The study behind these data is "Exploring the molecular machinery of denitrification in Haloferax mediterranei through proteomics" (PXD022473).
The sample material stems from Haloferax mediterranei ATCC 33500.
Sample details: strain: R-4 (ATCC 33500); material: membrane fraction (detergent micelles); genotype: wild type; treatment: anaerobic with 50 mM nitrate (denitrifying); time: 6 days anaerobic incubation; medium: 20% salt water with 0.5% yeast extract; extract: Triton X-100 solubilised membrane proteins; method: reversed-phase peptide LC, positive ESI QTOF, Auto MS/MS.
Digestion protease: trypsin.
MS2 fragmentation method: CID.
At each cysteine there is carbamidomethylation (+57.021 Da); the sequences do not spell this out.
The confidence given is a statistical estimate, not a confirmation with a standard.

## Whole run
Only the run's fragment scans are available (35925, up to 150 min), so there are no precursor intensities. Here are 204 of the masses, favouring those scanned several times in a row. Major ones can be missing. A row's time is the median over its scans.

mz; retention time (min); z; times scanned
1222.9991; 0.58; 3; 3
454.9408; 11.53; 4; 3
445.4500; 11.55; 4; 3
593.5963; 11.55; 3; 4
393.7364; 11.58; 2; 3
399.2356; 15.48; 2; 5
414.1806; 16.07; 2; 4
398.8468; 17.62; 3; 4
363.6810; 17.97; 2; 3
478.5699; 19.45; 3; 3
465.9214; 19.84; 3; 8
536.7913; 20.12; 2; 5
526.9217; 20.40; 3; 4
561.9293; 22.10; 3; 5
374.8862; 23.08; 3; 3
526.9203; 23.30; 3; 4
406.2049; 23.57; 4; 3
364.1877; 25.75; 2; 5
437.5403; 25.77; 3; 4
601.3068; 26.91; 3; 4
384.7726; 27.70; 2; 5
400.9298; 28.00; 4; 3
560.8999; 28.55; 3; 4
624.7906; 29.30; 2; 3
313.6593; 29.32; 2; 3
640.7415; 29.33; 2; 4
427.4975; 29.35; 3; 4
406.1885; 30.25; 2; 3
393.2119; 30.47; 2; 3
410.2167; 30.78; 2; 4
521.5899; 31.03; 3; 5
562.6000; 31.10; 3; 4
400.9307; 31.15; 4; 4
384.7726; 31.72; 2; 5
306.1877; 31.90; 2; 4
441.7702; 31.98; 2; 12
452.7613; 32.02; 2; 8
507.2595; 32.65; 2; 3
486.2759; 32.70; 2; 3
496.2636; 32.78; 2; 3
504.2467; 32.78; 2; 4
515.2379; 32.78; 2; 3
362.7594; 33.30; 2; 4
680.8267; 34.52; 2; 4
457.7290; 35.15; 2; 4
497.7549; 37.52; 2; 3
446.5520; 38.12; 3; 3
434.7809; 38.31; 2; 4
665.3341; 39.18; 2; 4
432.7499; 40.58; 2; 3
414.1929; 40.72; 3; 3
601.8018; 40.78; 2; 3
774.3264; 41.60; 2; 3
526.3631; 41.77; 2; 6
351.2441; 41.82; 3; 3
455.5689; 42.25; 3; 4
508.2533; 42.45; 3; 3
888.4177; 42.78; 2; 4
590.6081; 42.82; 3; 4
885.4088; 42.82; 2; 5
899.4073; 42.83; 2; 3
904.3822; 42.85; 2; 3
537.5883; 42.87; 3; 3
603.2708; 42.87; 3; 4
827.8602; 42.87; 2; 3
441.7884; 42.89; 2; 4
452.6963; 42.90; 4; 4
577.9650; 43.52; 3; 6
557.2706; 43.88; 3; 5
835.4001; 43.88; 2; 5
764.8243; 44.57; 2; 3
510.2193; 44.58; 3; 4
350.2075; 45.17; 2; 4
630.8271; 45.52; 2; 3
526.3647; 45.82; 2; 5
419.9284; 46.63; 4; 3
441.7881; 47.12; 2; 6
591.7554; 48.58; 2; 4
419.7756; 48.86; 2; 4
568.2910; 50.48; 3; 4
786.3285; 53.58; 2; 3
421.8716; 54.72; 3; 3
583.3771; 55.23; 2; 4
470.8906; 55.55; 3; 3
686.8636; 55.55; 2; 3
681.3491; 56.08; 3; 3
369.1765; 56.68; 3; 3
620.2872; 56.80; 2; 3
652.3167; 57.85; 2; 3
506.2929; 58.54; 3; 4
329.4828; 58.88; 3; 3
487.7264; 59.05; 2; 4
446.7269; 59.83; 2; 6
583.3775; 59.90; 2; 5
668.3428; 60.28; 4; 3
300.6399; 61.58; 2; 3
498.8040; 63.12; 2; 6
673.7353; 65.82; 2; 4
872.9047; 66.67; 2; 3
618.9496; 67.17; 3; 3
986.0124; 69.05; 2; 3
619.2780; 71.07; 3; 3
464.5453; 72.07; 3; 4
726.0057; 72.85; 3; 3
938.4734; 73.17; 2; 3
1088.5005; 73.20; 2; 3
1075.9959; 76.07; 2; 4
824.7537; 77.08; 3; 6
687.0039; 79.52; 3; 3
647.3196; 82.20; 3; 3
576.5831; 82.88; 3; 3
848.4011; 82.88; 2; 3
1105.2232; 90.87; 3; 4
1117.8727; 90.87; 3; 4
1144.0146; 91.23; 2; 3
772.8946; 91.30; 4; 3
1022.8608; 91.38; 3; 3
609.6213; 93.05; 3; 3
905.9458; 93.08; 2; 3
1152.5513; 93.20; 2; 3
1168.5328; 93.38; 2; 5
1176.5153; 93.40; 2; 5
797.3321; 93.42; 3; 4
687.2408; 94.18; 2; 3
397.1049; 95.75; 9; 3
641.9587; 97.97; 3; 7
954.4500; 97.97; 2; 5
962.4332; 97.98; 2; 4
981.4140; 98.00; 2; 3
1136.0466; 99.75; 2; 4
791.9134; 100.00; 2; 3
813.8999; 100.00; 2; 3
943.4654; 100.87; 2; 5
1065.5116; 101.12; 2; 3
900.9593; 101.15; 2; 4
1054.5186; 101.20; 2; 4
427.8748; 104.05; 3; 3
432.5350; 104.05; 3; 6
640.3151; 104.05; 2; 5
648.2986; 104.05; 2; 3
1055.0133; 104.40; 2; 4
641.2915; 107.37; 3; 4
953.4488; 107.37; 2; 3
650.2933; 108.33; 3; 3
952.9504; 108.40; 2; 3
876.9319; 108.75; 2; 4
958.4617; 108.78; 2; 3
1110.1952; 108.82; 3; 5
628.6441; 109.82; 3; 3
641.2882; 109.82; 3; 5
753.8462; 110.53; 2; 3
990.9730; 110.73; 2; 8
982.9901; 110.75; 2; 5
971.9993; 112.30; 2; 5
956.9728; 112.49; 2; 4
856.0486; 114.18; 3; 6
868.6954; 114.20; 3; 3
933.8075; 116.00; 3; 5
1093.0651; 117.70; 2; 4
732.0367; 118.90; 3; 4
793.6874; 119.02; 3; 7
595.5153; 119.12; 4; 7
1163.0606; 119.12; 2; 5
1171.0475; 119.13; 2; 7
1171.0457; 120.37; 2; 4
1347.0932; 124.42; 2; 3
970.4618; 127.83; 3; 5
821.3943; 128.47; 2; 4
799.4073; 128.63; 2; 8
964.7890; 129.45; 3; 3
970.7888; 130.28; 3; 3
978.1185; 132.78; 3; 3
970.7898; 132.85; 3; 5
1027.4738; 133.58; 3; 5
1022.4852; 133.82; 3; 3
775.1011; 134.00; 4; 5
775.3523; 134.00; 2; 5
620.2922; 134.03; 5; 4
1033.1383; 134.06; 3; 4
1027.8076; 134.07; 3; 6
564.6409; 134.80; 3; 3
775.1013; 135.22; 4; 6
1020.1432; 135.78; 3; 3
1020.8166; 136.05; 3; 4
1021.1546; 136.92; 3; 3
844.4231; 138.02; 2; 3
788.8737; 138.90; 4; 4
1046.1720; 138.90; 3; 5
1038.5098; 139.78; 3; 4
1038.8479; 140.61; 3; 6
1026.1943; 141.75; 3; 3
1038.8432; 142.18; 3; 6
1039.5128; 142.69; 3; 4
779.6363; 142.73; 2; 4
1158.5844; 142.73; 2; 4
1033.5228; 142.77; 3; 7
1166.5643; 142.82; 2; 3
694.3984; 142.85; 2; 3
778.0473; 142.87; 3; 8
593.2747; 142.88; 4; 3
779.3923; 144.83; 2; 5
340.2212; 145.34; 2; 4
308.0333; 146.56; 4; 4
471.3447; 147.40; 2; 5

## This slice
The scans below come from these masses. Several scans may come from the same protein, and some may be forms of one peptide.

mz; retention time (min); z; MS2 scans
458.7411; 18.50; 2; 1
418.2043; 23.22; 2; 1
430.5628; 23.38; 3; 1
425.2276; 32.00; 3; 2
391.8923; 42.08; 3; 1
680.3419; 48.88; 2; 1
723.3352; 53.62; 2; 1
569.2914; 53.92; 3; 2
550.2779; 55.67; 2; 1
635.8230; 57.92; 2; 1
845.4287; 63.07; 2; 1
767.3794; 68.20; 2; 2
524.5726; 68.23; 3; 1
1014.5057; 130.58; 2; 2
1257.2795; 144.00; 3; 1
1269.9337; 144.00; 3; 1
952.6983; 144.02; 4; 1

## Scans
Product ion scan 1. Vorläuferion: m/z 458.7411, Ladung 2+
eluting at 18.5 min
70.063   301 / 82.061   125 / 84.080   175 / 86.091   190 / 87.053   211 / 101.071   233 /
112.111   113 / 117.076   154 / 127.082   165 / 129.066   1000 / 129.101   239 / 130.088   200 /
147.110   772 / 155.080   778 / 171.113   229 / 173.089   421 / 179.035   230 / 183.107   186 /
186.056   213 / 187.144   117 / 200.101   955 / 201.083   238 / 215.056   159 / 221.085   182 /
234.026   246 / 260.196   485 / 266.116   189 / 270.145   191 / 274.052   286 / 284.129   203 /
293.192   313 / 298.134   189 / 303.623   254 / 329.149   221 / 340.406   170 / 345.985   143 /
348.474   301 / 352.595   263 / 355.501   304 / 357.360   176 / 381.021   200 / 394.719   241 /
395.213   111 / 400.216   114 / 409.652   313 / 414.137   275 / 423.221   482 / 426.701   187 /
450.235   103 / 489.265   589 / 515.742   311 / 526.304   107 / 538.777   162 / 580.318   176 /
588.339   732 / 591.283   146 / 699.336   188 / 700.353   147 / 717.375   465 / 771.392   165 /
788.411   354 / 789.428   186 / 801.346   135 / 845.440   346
Rank 1: AGAEVNDIK
Certainty: almost certain
Competing matches: none close
Peak identities: immonium K-NH3 (84.080), immonium N (87.053), a2 (101.071), b2 (129.066), y1-H2O (129.101), y1-NH3 (130.088), y1 (147.110), b3 (200.101), y2 (260.196), b4 (329.149), y8++ (423.221), parent-NH3++ (450.235), y4 (489.265), y5 (588.339), y6-NH3 (700.353), y6 (717.375), y7-NH3 (771.392), y7 (788.411), y8 (845.440)

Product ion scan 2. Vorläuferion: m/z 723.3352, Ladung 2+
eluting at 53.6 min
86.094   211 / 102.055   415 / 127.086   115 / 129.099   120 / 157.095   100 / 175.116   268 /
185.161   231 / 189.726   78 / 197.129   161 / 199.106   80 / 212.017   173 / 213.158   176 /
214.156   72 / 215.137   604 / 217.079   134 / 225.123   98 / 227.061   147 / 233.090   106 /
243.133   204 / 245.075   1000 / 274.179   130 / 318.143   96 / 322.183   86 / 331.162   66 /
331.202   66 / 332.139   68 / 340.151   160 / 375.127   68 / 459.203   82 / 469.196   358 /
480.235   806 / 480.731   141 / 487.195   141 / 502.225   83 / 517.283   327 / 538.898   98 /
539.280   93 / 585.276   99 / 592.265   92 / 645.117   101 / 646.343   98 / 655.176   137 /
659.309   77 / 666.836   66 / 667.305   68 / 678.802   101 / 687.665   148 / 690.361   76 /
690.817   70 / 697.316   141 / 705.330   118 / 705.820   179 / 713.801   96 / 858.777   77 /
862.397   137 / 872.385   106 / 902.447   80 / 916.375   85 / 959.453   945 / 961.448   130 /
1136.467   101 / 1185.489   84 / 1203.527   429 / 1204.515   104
Rank 1: ELDEPTDEWGVR
Certainty: almost certain
Competing matches: none close
Peak identities: immonium L/I (86.094), a1 (102.055), int. GV (157.095), y1 (175.116), int. PT (199.106), a2 (215.137), int. TD (217.079), b2-H2O (225.123), b2 (243.133), int. DE (245.075), y3 (331.202), b3-H2O (340.151), a4 (459.203), b4-H2O (469.196), y8++ (480.235), b4 (487.195), y4 (517.283), y5 (646.343), b6-H2O (667.305), y7 (862.397), y8 (959.453), y10-H2O (1185.489), y10 (1203.527)

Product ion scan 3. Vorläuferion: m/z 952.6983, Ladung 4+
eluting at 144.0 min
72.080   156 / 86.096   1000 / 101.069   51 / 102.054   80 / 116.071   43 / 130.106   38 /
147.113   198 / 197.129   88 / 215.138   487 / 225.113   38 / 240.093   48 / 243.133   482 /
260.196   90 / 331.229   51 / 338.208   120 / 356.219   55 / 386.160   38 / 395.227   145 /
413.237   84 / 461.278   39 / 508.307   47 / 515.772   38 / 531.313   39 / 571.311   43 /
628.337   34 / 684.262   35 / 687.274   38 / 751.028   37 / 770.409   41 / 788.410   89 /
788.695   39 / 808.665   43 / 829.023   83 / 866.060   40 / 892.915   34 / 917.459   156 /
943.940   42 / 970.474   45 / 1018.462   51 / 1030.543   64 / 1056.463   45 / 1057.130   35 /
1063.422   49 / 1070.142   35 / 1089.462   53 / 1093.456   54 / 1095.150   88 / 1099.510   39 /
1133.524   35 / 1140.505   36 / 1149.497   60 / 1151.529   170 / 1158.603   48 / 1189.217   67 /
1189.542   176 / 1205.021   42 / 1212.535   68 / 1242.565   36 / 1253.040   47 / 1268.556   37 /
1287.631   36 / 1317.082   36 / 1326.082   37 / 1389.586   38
Rank 1: ELLGLDDIDDILGQIDEAAEMNVEQLEQEAEAIK and a calcium ion in place of two protons (+37.947 Da), position not fixed by the fragments
Certainty: about even
Competing matches: none close
Peak identities: immonium V (72.080), immonium L/I (86.096), immonium Q (101.069), a1 (102.054), y1 (147.113), a2 (215.138), b2 (243.133), y2 (260.196), y3 (331.229), b3-H2O (338.208), b3 (356.219), b4-H2O (395.227), b4 (413.237), b5-H2O (508.307), y9++ (515.772), y5 (531.313), y7-H2O (770.409), y7 (788.410), y8 (917.459), y9 (1030.543), b10 (1099.510), y20-H2O++ (1140.505), y20++ (1149.497), y10 (1158.603), y21-NH3++ (1205.021), y11 (1287.631)

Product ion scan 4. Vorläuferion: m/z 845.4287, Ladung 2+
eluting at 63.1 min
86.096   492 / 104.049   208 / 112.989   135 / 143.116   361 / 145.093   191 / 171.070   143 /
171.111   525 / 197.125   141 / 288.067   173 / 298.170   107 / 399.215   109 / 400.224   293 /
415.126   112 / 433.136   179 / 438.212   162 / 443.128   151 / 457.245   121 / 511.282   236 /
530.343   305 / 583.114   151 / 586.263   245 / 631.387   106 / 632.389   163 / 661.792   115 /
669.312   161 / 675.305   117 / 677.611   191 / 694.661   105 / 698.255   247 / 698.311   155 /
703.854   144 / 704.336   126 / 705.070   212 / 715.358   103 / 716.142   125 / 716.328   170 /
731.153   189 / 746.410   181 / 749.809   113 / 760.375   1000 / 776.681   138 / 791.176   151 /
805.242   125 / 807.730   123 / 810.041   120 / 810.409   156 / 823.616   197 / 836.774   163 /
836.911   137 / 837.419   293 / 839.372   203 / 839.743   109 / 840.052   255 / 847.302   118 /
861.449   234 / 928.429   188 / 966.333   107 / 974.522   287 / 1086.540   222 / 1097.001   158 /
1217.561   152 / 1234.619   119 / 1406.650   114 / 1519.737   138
Rank 1: AVLGDMELDDTLNKR
Certainty: almost certain
Competing matches: none close
Peak identities: immonium L/I (86.096), a2 (143.116), b2 (171.111), y3-NH3 (400.224), int. GDME (433.136), y4 (530.343), y5 (631.387), b7-H2O (698.311), b7 (716.328), y6 (746.410), y13++ (760.375), parent-NH3++ (836.911), y7 (861.449), y8 (974.522), y9-NH3 (1086.540), y10-NH3 (1217.561), y10 (1234.619), y12 (1406.650), y13 (1519.737)

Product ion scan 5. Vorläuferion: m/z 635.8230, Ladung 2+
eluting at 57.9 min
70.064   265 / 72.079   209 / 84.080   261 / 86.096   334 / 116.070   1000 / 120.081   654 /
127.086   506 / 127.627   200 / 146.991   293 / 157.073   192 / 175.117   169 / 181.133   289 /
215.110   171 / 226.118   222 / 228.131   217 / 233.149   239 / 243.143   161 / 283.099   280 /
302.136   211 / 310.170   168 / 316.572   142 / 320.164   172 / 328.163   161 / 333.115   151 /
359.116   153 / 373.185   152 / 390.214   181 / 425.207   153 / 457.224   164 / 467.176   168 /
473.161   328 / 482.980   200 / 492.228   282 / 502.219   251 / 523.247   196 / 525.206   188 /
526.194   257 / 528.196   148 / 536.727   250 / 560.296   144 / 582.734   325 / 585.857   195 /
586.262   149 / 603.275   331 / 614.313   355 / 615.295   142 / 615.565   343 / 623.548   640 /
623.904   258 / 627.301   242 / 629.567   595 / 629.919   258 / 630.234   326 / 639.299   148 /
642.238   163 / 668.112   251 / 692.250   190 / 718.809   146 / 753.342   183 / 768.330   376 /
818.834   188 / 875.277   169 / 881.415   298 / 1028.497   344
Rank 1: K[Carbamyl]AFLEVDDYK
Certainty: highly likely
Competing matches: none close
Peak identities: immonium V (72.079), immonium K-NH3 (84.080), immonium L/I (86.096), immonium F (120.081), b2-NH3 (226.118), b2 (243.143), b3-NH3 (373.185), b3 (390.214), y3 (425.207), parent-NH3++ (627.301), y5 (639.299), y6 (768.330), y7 (881.415), y8 (1028.497)

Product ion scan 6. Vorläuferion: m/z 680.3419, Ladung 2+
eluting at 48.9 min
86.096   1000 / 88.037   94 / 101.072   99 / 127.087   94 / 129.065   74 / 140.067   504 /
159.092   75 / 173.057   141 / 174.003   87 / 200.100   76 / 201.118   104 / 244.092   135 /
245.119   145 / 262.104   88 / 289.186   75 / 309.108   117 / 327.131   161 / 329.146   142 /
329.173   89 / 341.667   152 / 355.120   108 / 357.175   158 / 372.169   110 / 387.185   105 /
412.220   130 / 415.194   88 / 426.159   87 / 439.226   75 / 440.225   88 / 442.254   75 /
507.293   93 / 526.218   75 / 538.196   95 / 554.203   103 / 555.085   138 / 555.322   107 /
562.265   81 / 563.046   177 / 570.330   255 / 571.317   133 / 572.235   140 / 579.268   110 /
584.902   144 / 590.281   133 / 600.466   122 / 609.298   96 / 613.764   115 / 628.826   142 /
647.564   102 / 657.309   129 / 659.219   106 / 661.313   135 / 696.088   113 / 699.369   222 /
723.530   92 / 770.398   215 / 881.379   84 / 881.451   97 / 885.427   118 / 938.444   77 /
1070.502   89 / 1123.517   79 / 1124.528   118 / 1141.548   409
Rank 1: QSQILEAQGDAIS
Certainty: more likely than not
Competing matches: none close
Peak identities: immonium L/I (86.096), a1 (101.072), int. GDA (244.092), b3-NH3 (327.131), int. EAQ (329.146), int. GDAI (357.175), y4-H2O (387.185), b4-H2O (439.226), b5 (570.330), y6 (590.281), y7 (661.313), b6 (699.369), b7 (770.398), b8-NH3 (881.451), y9-H2O (885.427), b9-NH3 (938.444), b10 (1070.502), b11-H2O (1123.517), b11-NH3 (1124.528), b11 (1141.548)

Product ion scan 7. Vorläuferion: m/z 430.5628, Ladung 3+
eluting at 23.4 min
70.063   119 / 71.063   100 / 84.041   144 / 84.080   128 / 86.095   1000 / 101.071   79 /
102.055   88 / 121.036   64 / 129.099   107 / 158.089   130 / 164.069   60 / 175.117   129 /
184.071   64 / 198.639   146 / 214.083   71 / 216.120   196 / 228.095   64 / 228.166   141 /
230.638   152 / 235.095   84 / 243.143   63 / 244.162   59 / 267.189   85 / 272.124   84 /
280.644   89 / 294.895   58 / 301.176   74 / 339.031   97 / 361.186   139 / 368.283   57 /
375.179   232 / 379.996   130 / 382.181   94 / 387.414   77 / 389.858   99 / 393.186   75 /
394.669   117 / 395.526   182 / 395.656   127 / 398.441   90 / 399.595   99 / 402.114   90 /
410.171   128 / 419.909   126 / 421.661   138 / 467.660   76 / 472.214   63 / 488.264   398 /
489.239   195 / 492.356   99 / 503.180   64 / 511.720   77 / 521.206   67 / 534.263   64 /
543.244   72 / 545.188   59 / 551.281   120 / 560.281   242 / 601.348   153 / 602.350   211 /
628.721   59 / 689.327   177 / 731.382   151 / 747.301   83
Rank 1: RAM[Oxidation]ILEAQGER
Certainty: almost certain
Competing matches: none close
Peak identities: immonium L/I (86.095), immonium Q (101.071), immonium E (102.055), y1 (175.117), y5++ (280.644), b5++ (301.176), y3 (361.186), b3 (375.179), y7-NH3++ (393.186), y4-NH3 (472.214), b4 (488.264), y4 (489.239), y5-NH3 (543.244), y5 (560.281), b5 (601.348), y6 (689.327)

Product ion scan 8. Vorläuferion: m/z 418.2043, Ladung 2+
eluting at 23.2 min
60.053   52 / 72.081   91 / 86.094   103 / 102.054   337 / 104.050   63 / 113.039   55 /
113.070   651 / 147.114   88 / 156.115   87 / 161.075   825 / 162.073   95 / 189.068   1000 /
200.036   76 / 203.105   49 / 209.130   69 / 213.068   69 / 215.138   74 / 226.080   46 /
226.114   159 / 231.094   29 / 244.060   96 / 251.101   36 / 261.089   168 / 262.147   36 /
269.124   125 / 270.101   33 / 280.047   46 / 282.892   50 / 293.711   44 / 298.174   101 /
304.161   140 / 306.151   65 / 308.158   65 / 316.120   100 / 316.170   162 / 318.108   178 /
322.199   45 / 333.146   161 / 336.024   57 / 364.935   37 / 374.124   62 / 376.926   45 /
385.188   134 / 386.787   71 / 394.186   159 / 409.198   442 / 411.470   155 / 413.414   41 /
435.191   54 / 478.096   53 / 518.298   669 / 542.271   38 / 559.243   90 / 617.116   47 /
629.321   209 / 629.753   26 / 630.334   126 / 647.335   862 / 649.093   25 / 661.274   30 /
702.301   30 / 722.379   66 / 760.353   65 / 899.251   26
Rank 1: GMETLER
Certainty: more likely than not
Competing matches: none close
Peak identities: immonium L/I (86.094), immonium E (102.054), immonium M (104.050), a2 (161.075), b2 (189.068), int. TL (215.138), int. ET (231.094), int. ME (261.089), y2 (304.161), b3 (318.108), parent-H2O++ (409.198), y4 (518.298), y5-H2O (629.321), y5 (647.335), b6 (661.274), y6-H2O (760.353)

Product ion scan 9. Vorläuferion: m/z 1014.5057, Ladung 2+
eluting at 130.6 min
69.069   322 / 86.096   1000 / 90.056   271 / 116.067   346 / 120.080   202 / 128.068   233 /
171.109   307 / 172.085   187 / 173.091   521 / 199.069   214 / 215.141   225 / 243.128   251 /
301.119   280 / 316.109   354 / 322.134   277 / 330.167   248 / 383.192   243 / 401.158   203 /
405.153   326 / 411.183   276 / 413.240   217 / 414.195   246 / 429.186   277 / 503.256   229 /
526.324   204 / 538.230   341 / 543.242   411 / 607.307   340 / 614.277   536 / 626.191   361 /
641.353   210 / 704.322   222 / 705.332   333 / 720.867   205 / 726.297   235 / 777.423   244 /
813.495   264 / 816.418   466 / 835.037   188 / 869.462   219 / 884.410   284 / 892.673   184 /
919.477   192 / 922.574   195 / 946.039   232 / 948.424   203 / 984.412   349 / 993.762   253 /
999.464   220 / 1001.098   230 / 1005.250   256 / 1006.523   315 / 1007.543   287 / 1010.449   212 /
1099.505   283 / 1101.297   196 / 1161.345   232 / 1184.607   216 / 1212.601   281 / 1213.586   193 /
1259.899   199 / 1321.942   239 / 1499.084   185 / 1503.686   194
Rank 1: ELLGLDDIDDILGQIDEAA
Certainty: more likely than not
Competing matches: none close
Peak identities: immonium L/I (86.096), y1 (90.056), a2 (215.141), b4 (413.240), b5 (526.324), b6 (641.353), y8 (816.418), b8 (869.462), a11 (1184.607), b11 (1212.601)

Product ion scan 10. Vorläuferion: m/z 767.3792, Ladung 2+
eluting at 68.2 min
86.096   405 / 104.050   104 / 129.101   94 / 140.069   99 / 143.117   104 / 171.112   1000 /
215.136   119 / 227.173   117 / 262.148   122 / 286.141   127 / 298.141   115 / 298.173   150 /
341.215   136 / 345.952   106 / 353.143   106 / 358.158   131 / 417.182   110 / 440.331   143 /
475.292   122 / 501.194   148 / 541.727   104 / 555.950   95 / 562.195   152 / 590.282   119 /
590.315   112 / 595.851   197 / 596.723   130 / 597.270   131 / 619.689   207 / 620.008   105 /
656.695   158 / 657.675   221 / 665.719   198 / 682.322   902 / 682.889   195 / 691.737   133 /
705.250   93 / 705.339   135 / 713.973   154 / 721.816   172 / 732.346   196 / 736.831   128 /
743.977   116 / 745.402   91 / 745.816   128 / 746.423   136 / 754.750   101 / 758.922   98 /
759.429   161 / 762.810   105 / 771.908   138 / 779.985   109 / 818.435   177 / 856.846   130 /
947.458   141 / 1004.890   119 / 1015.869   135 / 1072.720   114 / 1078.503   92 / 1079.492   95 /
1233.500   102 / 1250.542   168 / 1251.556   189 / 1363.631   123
Compared with scan 4, the neutral mass is about 156.10 Da lighter. Recurring here: scan 4's b2. Moved by the same mass: that scan's y5 to 475.292 (y4 here), y6 to 590.315 (y5 here), y7 to 705.339 (y6 here), y8 to 818.435 (y7 here), y10 to 1078.503 (y9 here).
Rank 1: AVLGDMELDDTLNK
Certainty: almost certain
Competing matches: none close
Peak identities: immonium L/I (86.096), immonium M (104.050), y1-H2O (129.101), a2 (143.117), b2 (171.112), int. LGD (286.141), b4 (341.215), int. ELD (358.158), y4 (475.292), y5 (590.315), y10++ (597.270), y12++ (682.322), y6 (705.339), y7 (818.435), y8 (947.458), y9 (1078.503), y11 (1250.542), y11 M+1 (1251.556), y12 (1363.631)

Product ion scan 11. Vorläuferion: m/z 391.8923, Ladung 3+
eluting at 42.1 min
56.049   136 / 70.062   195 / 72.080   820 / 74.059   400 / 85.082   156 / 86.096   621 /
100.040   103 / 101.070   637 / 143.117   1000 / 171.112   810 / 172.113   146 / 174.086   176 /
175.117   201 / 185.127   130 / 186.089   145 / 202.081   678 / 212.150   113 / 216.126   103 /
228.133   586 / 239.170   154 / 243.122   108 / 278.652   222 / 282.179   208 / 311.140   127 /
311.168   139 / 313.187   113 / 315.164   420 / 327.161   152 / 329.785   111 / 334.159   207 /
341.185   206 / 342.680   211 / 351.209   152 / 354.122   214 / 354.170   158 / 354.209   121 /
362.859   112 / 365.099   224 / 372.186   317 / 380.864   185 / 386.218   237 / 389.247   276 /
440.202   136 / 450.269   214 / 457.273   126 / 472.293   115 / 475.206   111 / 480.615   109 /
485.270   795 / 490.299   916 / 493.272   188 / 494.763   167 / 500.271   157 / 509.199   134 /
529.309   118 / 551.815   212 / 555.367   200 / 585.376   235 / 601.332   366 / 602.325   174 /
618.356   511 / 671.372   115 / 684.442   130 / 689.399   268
Rank 1: AVSNLAQTTLR
Certainty: almost certain
Competing matches: none close
Peak identities: immonium V (72.080), immonium T (74.059), immonium L/I (86.096), immonium Q (101.070), a2 (143.117), b2 (171.112), int. SN-CO (174.086), y1 (175.117), int. LA (185.127), int. SN (202.081), int. NL (228.133), int. LAQ (313.187), int. SNL (315.164), b4-H2O (354.170), b4 (372.186), parent-NH3+++ (386.218), y3 (389.247), a5 (457.273), y4-H2O (472.293), b5 (485.270), y4 (490.299), y9-H2O++ (493.272), y10++ (551.815), y5-NH3 (601.332), y5 (618.356), y6-H2O (671.372), y6 (689.399)

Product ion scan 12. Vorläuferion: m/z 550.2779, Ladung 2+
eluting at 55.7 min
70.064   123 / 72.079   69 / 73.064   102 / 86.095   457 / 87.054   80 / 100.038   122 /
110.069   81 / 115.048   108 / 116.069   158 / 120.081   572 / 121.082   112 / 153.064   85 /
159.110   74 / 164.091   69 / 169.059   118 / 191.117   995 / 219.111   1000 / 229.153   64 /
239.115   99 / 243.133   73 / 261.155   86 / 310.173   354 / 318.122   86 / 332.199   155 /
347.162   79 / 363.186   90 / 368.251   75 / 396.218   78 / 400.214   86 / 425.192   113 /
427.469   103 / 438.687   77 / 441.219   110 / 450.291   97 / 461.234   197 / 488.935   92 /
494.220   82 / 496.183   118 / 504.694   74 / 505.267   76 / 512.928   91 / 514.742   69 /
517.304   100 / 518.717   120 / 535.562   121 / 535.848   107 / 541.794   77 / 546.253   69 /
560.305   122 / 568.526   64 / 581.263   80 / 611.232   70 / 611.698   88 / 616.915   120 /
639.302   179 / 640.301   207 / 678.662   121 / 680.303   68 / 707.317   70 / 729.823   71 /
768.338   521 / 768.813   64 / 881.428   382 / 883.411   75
Compared with scan 5, the neutral mass is about 171.09 Da lighter. Recurring here: that scan's y5, y6 and y7.
Rank 1: AFLEVDDYK
Certainty: highly likely
Competing matches: none close
Peak identities: immonium V (72.079), immonium L/I (86.095), immonium F (120.081), immonium F M+1 (121.082), a2 (191.117), b2 (219.111), int. LE (243.133), y2 (310.173), b3 (332.199), y7++ (441.219), b4 (461.234), y8++ (514.742), b5 (560.305), y5 (639.302), y6 (768.338), y7 (881.428)

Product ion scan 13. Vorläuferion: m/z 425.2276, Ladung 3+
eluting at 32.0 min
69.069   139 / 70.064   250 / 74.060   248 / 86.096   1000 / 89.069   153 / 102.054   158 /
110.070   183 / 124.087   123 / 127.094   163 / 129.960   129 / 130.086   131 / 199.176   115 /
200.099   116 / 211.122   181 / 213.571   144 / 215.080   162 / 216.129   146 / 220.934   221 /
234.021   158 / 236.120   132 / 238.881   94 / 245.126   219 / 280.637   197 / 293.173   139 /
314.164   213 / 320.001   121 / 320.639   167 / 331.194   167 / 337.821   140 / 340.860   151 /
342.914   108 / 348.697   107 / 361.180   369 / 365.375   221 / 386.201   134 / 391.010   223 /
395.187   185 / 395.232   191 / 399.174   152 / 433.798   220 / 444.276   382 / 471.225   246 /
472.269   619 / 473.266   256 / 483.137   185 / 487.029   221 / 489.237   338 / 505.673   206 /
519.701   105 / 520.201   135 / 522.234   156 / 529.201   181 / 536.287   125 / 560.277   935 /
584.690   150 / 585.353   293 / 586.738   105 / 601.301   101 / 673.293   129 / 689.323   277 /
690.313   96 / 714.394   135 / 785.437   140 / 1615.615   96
Against scan 7, this peptide measures about 16.01 Da lighter. The peaks in common include scan 7's y3, y4, y5, y5++ and y6. Shifted by that mass: scan 7's b4 to 472.269, b5 to 585.353.
Rank 1: RAMILEAQGER
Certainty: almost certain
Competing matches: none close
Peak identities: immonium L/I (86.096), immonium E (102.054), b2-NH3 (211.122), y4-H2O++ (236.120), y4++ (245.126), y5++ (280.637), a3 (331.194), b6-H2O++ (348.697), y3 (361.180), a4 (444.276), y4-H2O (471.225), b4 (472.269), y4 (489.237), y5 (560.277), b5 (585.353), y6 (689.323), b6 (714.394), b7 (785.437)

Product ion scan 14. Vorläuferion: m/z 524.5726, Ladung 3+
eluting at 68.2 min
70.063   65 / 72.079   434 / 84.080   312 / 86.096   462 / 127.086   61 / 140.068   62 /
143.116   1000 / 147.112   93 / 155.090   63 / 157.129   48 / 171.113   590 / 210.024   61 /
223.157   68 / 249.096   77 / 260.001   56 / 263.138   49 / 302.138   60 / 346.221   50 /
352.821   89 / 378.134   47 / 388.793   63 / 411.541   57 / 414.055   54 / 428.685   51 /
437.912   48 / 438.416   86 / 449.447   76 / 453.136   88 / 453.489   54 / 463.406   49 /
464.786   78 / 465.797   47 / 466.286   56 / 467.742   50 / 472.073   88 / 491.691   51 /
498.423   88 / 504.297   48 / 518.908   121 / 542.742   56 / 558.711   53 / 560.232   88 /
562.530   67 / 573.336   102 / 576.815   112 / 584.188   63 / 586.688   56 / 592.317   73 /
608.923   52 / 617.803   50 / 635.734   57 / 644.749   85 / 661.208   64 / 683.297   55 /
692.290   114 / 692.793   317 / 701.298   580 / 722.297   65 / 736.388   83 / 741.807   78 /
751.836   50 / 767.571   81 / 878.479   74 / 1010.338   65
Rank 1: none found

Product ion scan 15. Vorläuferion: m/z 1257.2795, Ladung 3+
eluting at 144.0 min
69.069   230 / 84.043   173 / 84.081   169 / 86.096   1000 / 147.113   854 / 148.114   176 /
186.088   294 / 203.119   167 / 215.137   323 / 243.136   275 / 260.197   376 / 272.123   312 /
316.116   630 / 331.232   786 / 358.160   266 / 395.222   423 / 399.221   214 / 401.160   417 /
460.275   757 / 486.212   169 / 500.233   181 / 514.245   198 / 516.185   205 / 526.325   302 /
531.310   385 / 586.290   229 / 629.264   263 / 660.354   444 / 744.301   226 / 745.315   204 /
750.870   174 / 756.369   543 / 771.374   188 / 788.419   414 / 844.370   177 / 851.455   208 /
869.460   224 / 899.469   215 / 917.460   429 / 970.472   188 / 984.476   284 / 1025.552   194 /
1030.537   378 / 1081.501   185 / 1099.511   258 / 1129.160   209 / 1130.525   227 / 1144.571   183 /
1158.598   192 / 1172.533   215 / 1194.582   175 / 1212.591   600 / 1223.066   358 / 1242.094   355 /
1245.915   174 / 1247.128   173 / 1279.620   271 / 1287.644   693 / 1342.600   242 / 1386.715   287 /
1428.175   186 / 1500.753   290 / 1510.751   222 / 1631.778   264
Rank 1: ELLGLDDIDDILGQIDEAAEMNVEQLEQEAEAIK
Certainty: almost certain
Competing matches: none close
Peak identities: immonium E-H2O (84.043), immonium K-NH3 (84.081), immonium L/I (86.096), y1 (147.113), int. GQ (186.088), a2 (215.137), b2 (243.136), y2 (260.197), int. EAA (272.123), y3 (331.232), int. IDE (358.160), b4-H2O (395.222), int. LGLD (399.221), y4 (460.275), int. EQLE (500.233), b5 (526.325), y5 (531.310), y6 (660.354), y13++ (750.870), b7 (756.369), y7-NH3 (771.374), y7 (788.419), b8-H2O (851.455), b8 (869.460), y8 (917.460), b9 (984.476), y9 (1030.537), b10-H2O (1081.501), b10 (1099.511), y20++ (1130.525), y10 (1158.598), y21++ (1194.582), b11 (1212.591), y22++ (1223.066), y23++ (1279.620), y11 (1287.644), y12 (1386.715), y13 (1500.753), b14 (1510.751), y14 (1631.778)

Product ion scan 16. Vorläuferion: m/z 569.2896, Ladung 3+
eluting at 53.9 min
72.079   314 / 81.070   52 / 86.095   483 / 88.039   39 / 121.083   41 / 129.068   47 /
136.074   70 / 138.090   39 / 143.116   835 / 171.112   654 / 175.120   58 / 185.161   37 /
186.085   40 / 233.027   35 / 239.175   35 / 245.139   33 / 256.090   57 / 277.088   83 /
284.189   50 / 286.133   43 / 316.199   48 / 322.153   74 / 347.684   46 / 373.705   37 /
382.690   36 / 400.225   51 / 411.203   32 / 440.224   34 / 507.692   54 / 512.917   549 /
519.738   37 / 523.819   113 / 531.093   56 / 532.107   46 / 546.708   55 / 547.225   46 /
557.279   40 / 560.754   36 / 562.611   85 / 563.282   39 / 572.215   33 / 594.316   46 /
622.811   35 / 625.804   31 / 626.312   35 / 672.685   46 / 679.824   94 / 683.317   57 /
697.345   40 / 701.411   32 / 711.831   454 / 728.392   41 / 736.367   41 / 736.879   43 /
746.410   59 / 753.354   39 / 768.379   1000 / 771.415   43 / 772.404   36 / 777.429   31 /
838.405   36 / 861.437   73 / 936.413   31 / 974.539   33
Compared with scan 4, the neutral mass is about 16.00 Da heavier. Shared peaks include scan 4's b2, y6, y7 and y8. Moved by the same mass, divided by the ion's charge: scan 4's y13++ to 768.379.
Rank 1: AVLGDM[Oxidation]ELDDTLNKR
Certainty: almost certain
Competing matches: none close
Peak identities: immonium V (72.079), immonium L/I (86.095), immonium D (88.039), a2 (143.116), b2 (171.112), y1 (175.120), y5++ (316.199), y6++ (373.705), y3-NH3 (400.225), parent-H2O+++ (563.282), y10++ (625.804), y12-CH4SO++ (679.824), y11++ (683.317), y12++ (711.831), y6-H2O (728.392), y13-CH4SO++ (736.367), y6 (746.410), y13++ (768.379), y7 (861.437), y8 (974.539)

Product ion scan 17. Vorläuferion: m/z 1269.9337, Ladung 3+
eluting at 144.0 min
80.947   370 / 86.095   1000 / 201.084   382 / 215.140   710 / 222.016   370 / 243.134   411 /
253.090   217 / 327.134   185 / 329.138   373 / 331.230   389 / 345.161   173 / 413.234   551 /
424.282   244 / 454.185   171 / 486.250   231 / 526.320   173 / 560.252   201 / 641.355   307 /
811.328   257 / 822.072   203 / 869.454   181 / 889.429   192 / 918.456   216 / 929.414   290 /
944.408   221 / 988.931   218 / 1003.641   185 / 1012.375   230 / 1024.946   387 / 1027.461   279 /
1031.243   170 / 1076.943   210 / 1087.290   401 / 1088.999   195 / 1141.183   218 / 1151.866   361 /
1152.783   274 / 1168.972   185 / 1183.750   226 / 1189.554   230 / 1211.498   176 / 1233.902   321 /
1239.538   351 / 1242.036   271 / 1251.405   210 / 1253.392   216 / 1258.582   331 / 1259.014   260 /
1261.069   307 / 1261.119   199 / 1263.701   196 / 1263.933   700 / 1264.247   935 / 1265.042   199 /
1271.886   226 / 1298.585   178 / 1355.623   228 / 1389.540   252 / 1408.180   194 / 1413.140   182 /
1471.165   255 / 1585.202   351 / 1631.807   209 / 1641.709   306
Rank 1: ELLGLDDIDDILGQIDEAAEMNVEQLEQEAEAIK, carrying a potassium ion in place of a proton (+37.956 Da) at an undetermined site
Certainty: about even
Competing matches: none close
Peak identities: immonium L/I (86.095), a2 (215.140), b2 (243.134), y3 (331.230), b4 (413.234), b5 (526.320), b6 (641.355), b8 (869.454), y22++ (1242.036), parent-H2O+++ (1263.933), parent-NH3+++ (1264.247), y23++ (1298.585), y14 (1631.807), y29++ (1641.709)

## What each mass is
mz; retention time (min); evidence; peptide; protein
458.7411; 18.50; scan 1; AGAEVNDIK; hflC
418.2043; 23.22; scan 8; GMETLER (uncertain); hflC, if the peptide is right
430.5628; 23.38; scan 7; RAM[Oxidation]ILEAQGER; hflC
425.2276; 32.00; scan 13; RAMILEAQGER; hflC
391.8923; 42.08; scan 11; AVSNLAQTTLR; hflC
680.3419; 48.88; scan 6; QSQILEAQGDAIS (uncertain); hflC, if the peptide is right
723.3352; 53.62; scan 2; ELDEPTDEWGVR; hflC
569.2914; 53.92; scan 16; AVLGDM[Oxidation]ELDDTLNKR; hflC
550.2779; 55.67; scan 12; AFLEVDDYK; hflC
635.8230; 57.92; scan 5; K[Carbamyl]AFLEVDDYK; hflC
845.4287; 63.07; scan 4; AVLGDMELDDTLNKR; hflC
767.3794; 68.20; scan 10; AVLGDMELDDTLNK; hflC
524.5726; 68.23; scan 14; unknown; -
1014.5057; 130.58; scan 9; ELLGLDDIDDILGQIDEAA (uncertain); hflC, if the peptide is right
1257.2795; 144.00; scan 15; ELLGLDDIDDILGQIDEAAEMNVEQLEQEAEAIK; hflC
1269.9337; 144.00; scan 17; ELLGLDDIDDILGQIDEAAEMNVEQLEQEAEAIK + a potassium ion in place of a proton (+37.956 Da) (site open) (only a guess); hflC, if the peptide is right
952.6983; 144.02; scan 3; ELLGLDDIDDILGQIDEAAEMNVEQLEQEAEAIK with a calcium ion in place of two protons (+37.947 Da); the site is not settled (only a guess); hflC, if the peptide is right

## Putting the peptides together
- Scans 1, 2, 4, 5, 7, 10, 11, 12, 13, 15 and 16: 9 peptides of Phosphoesterase (hflC, I3R2N0). These scans cover residues 108-117, 119-144, 154-165, 195-205 and 314-356 of its 426 residues. Scans 3, 6, 8, 9 and 17 may belong here too.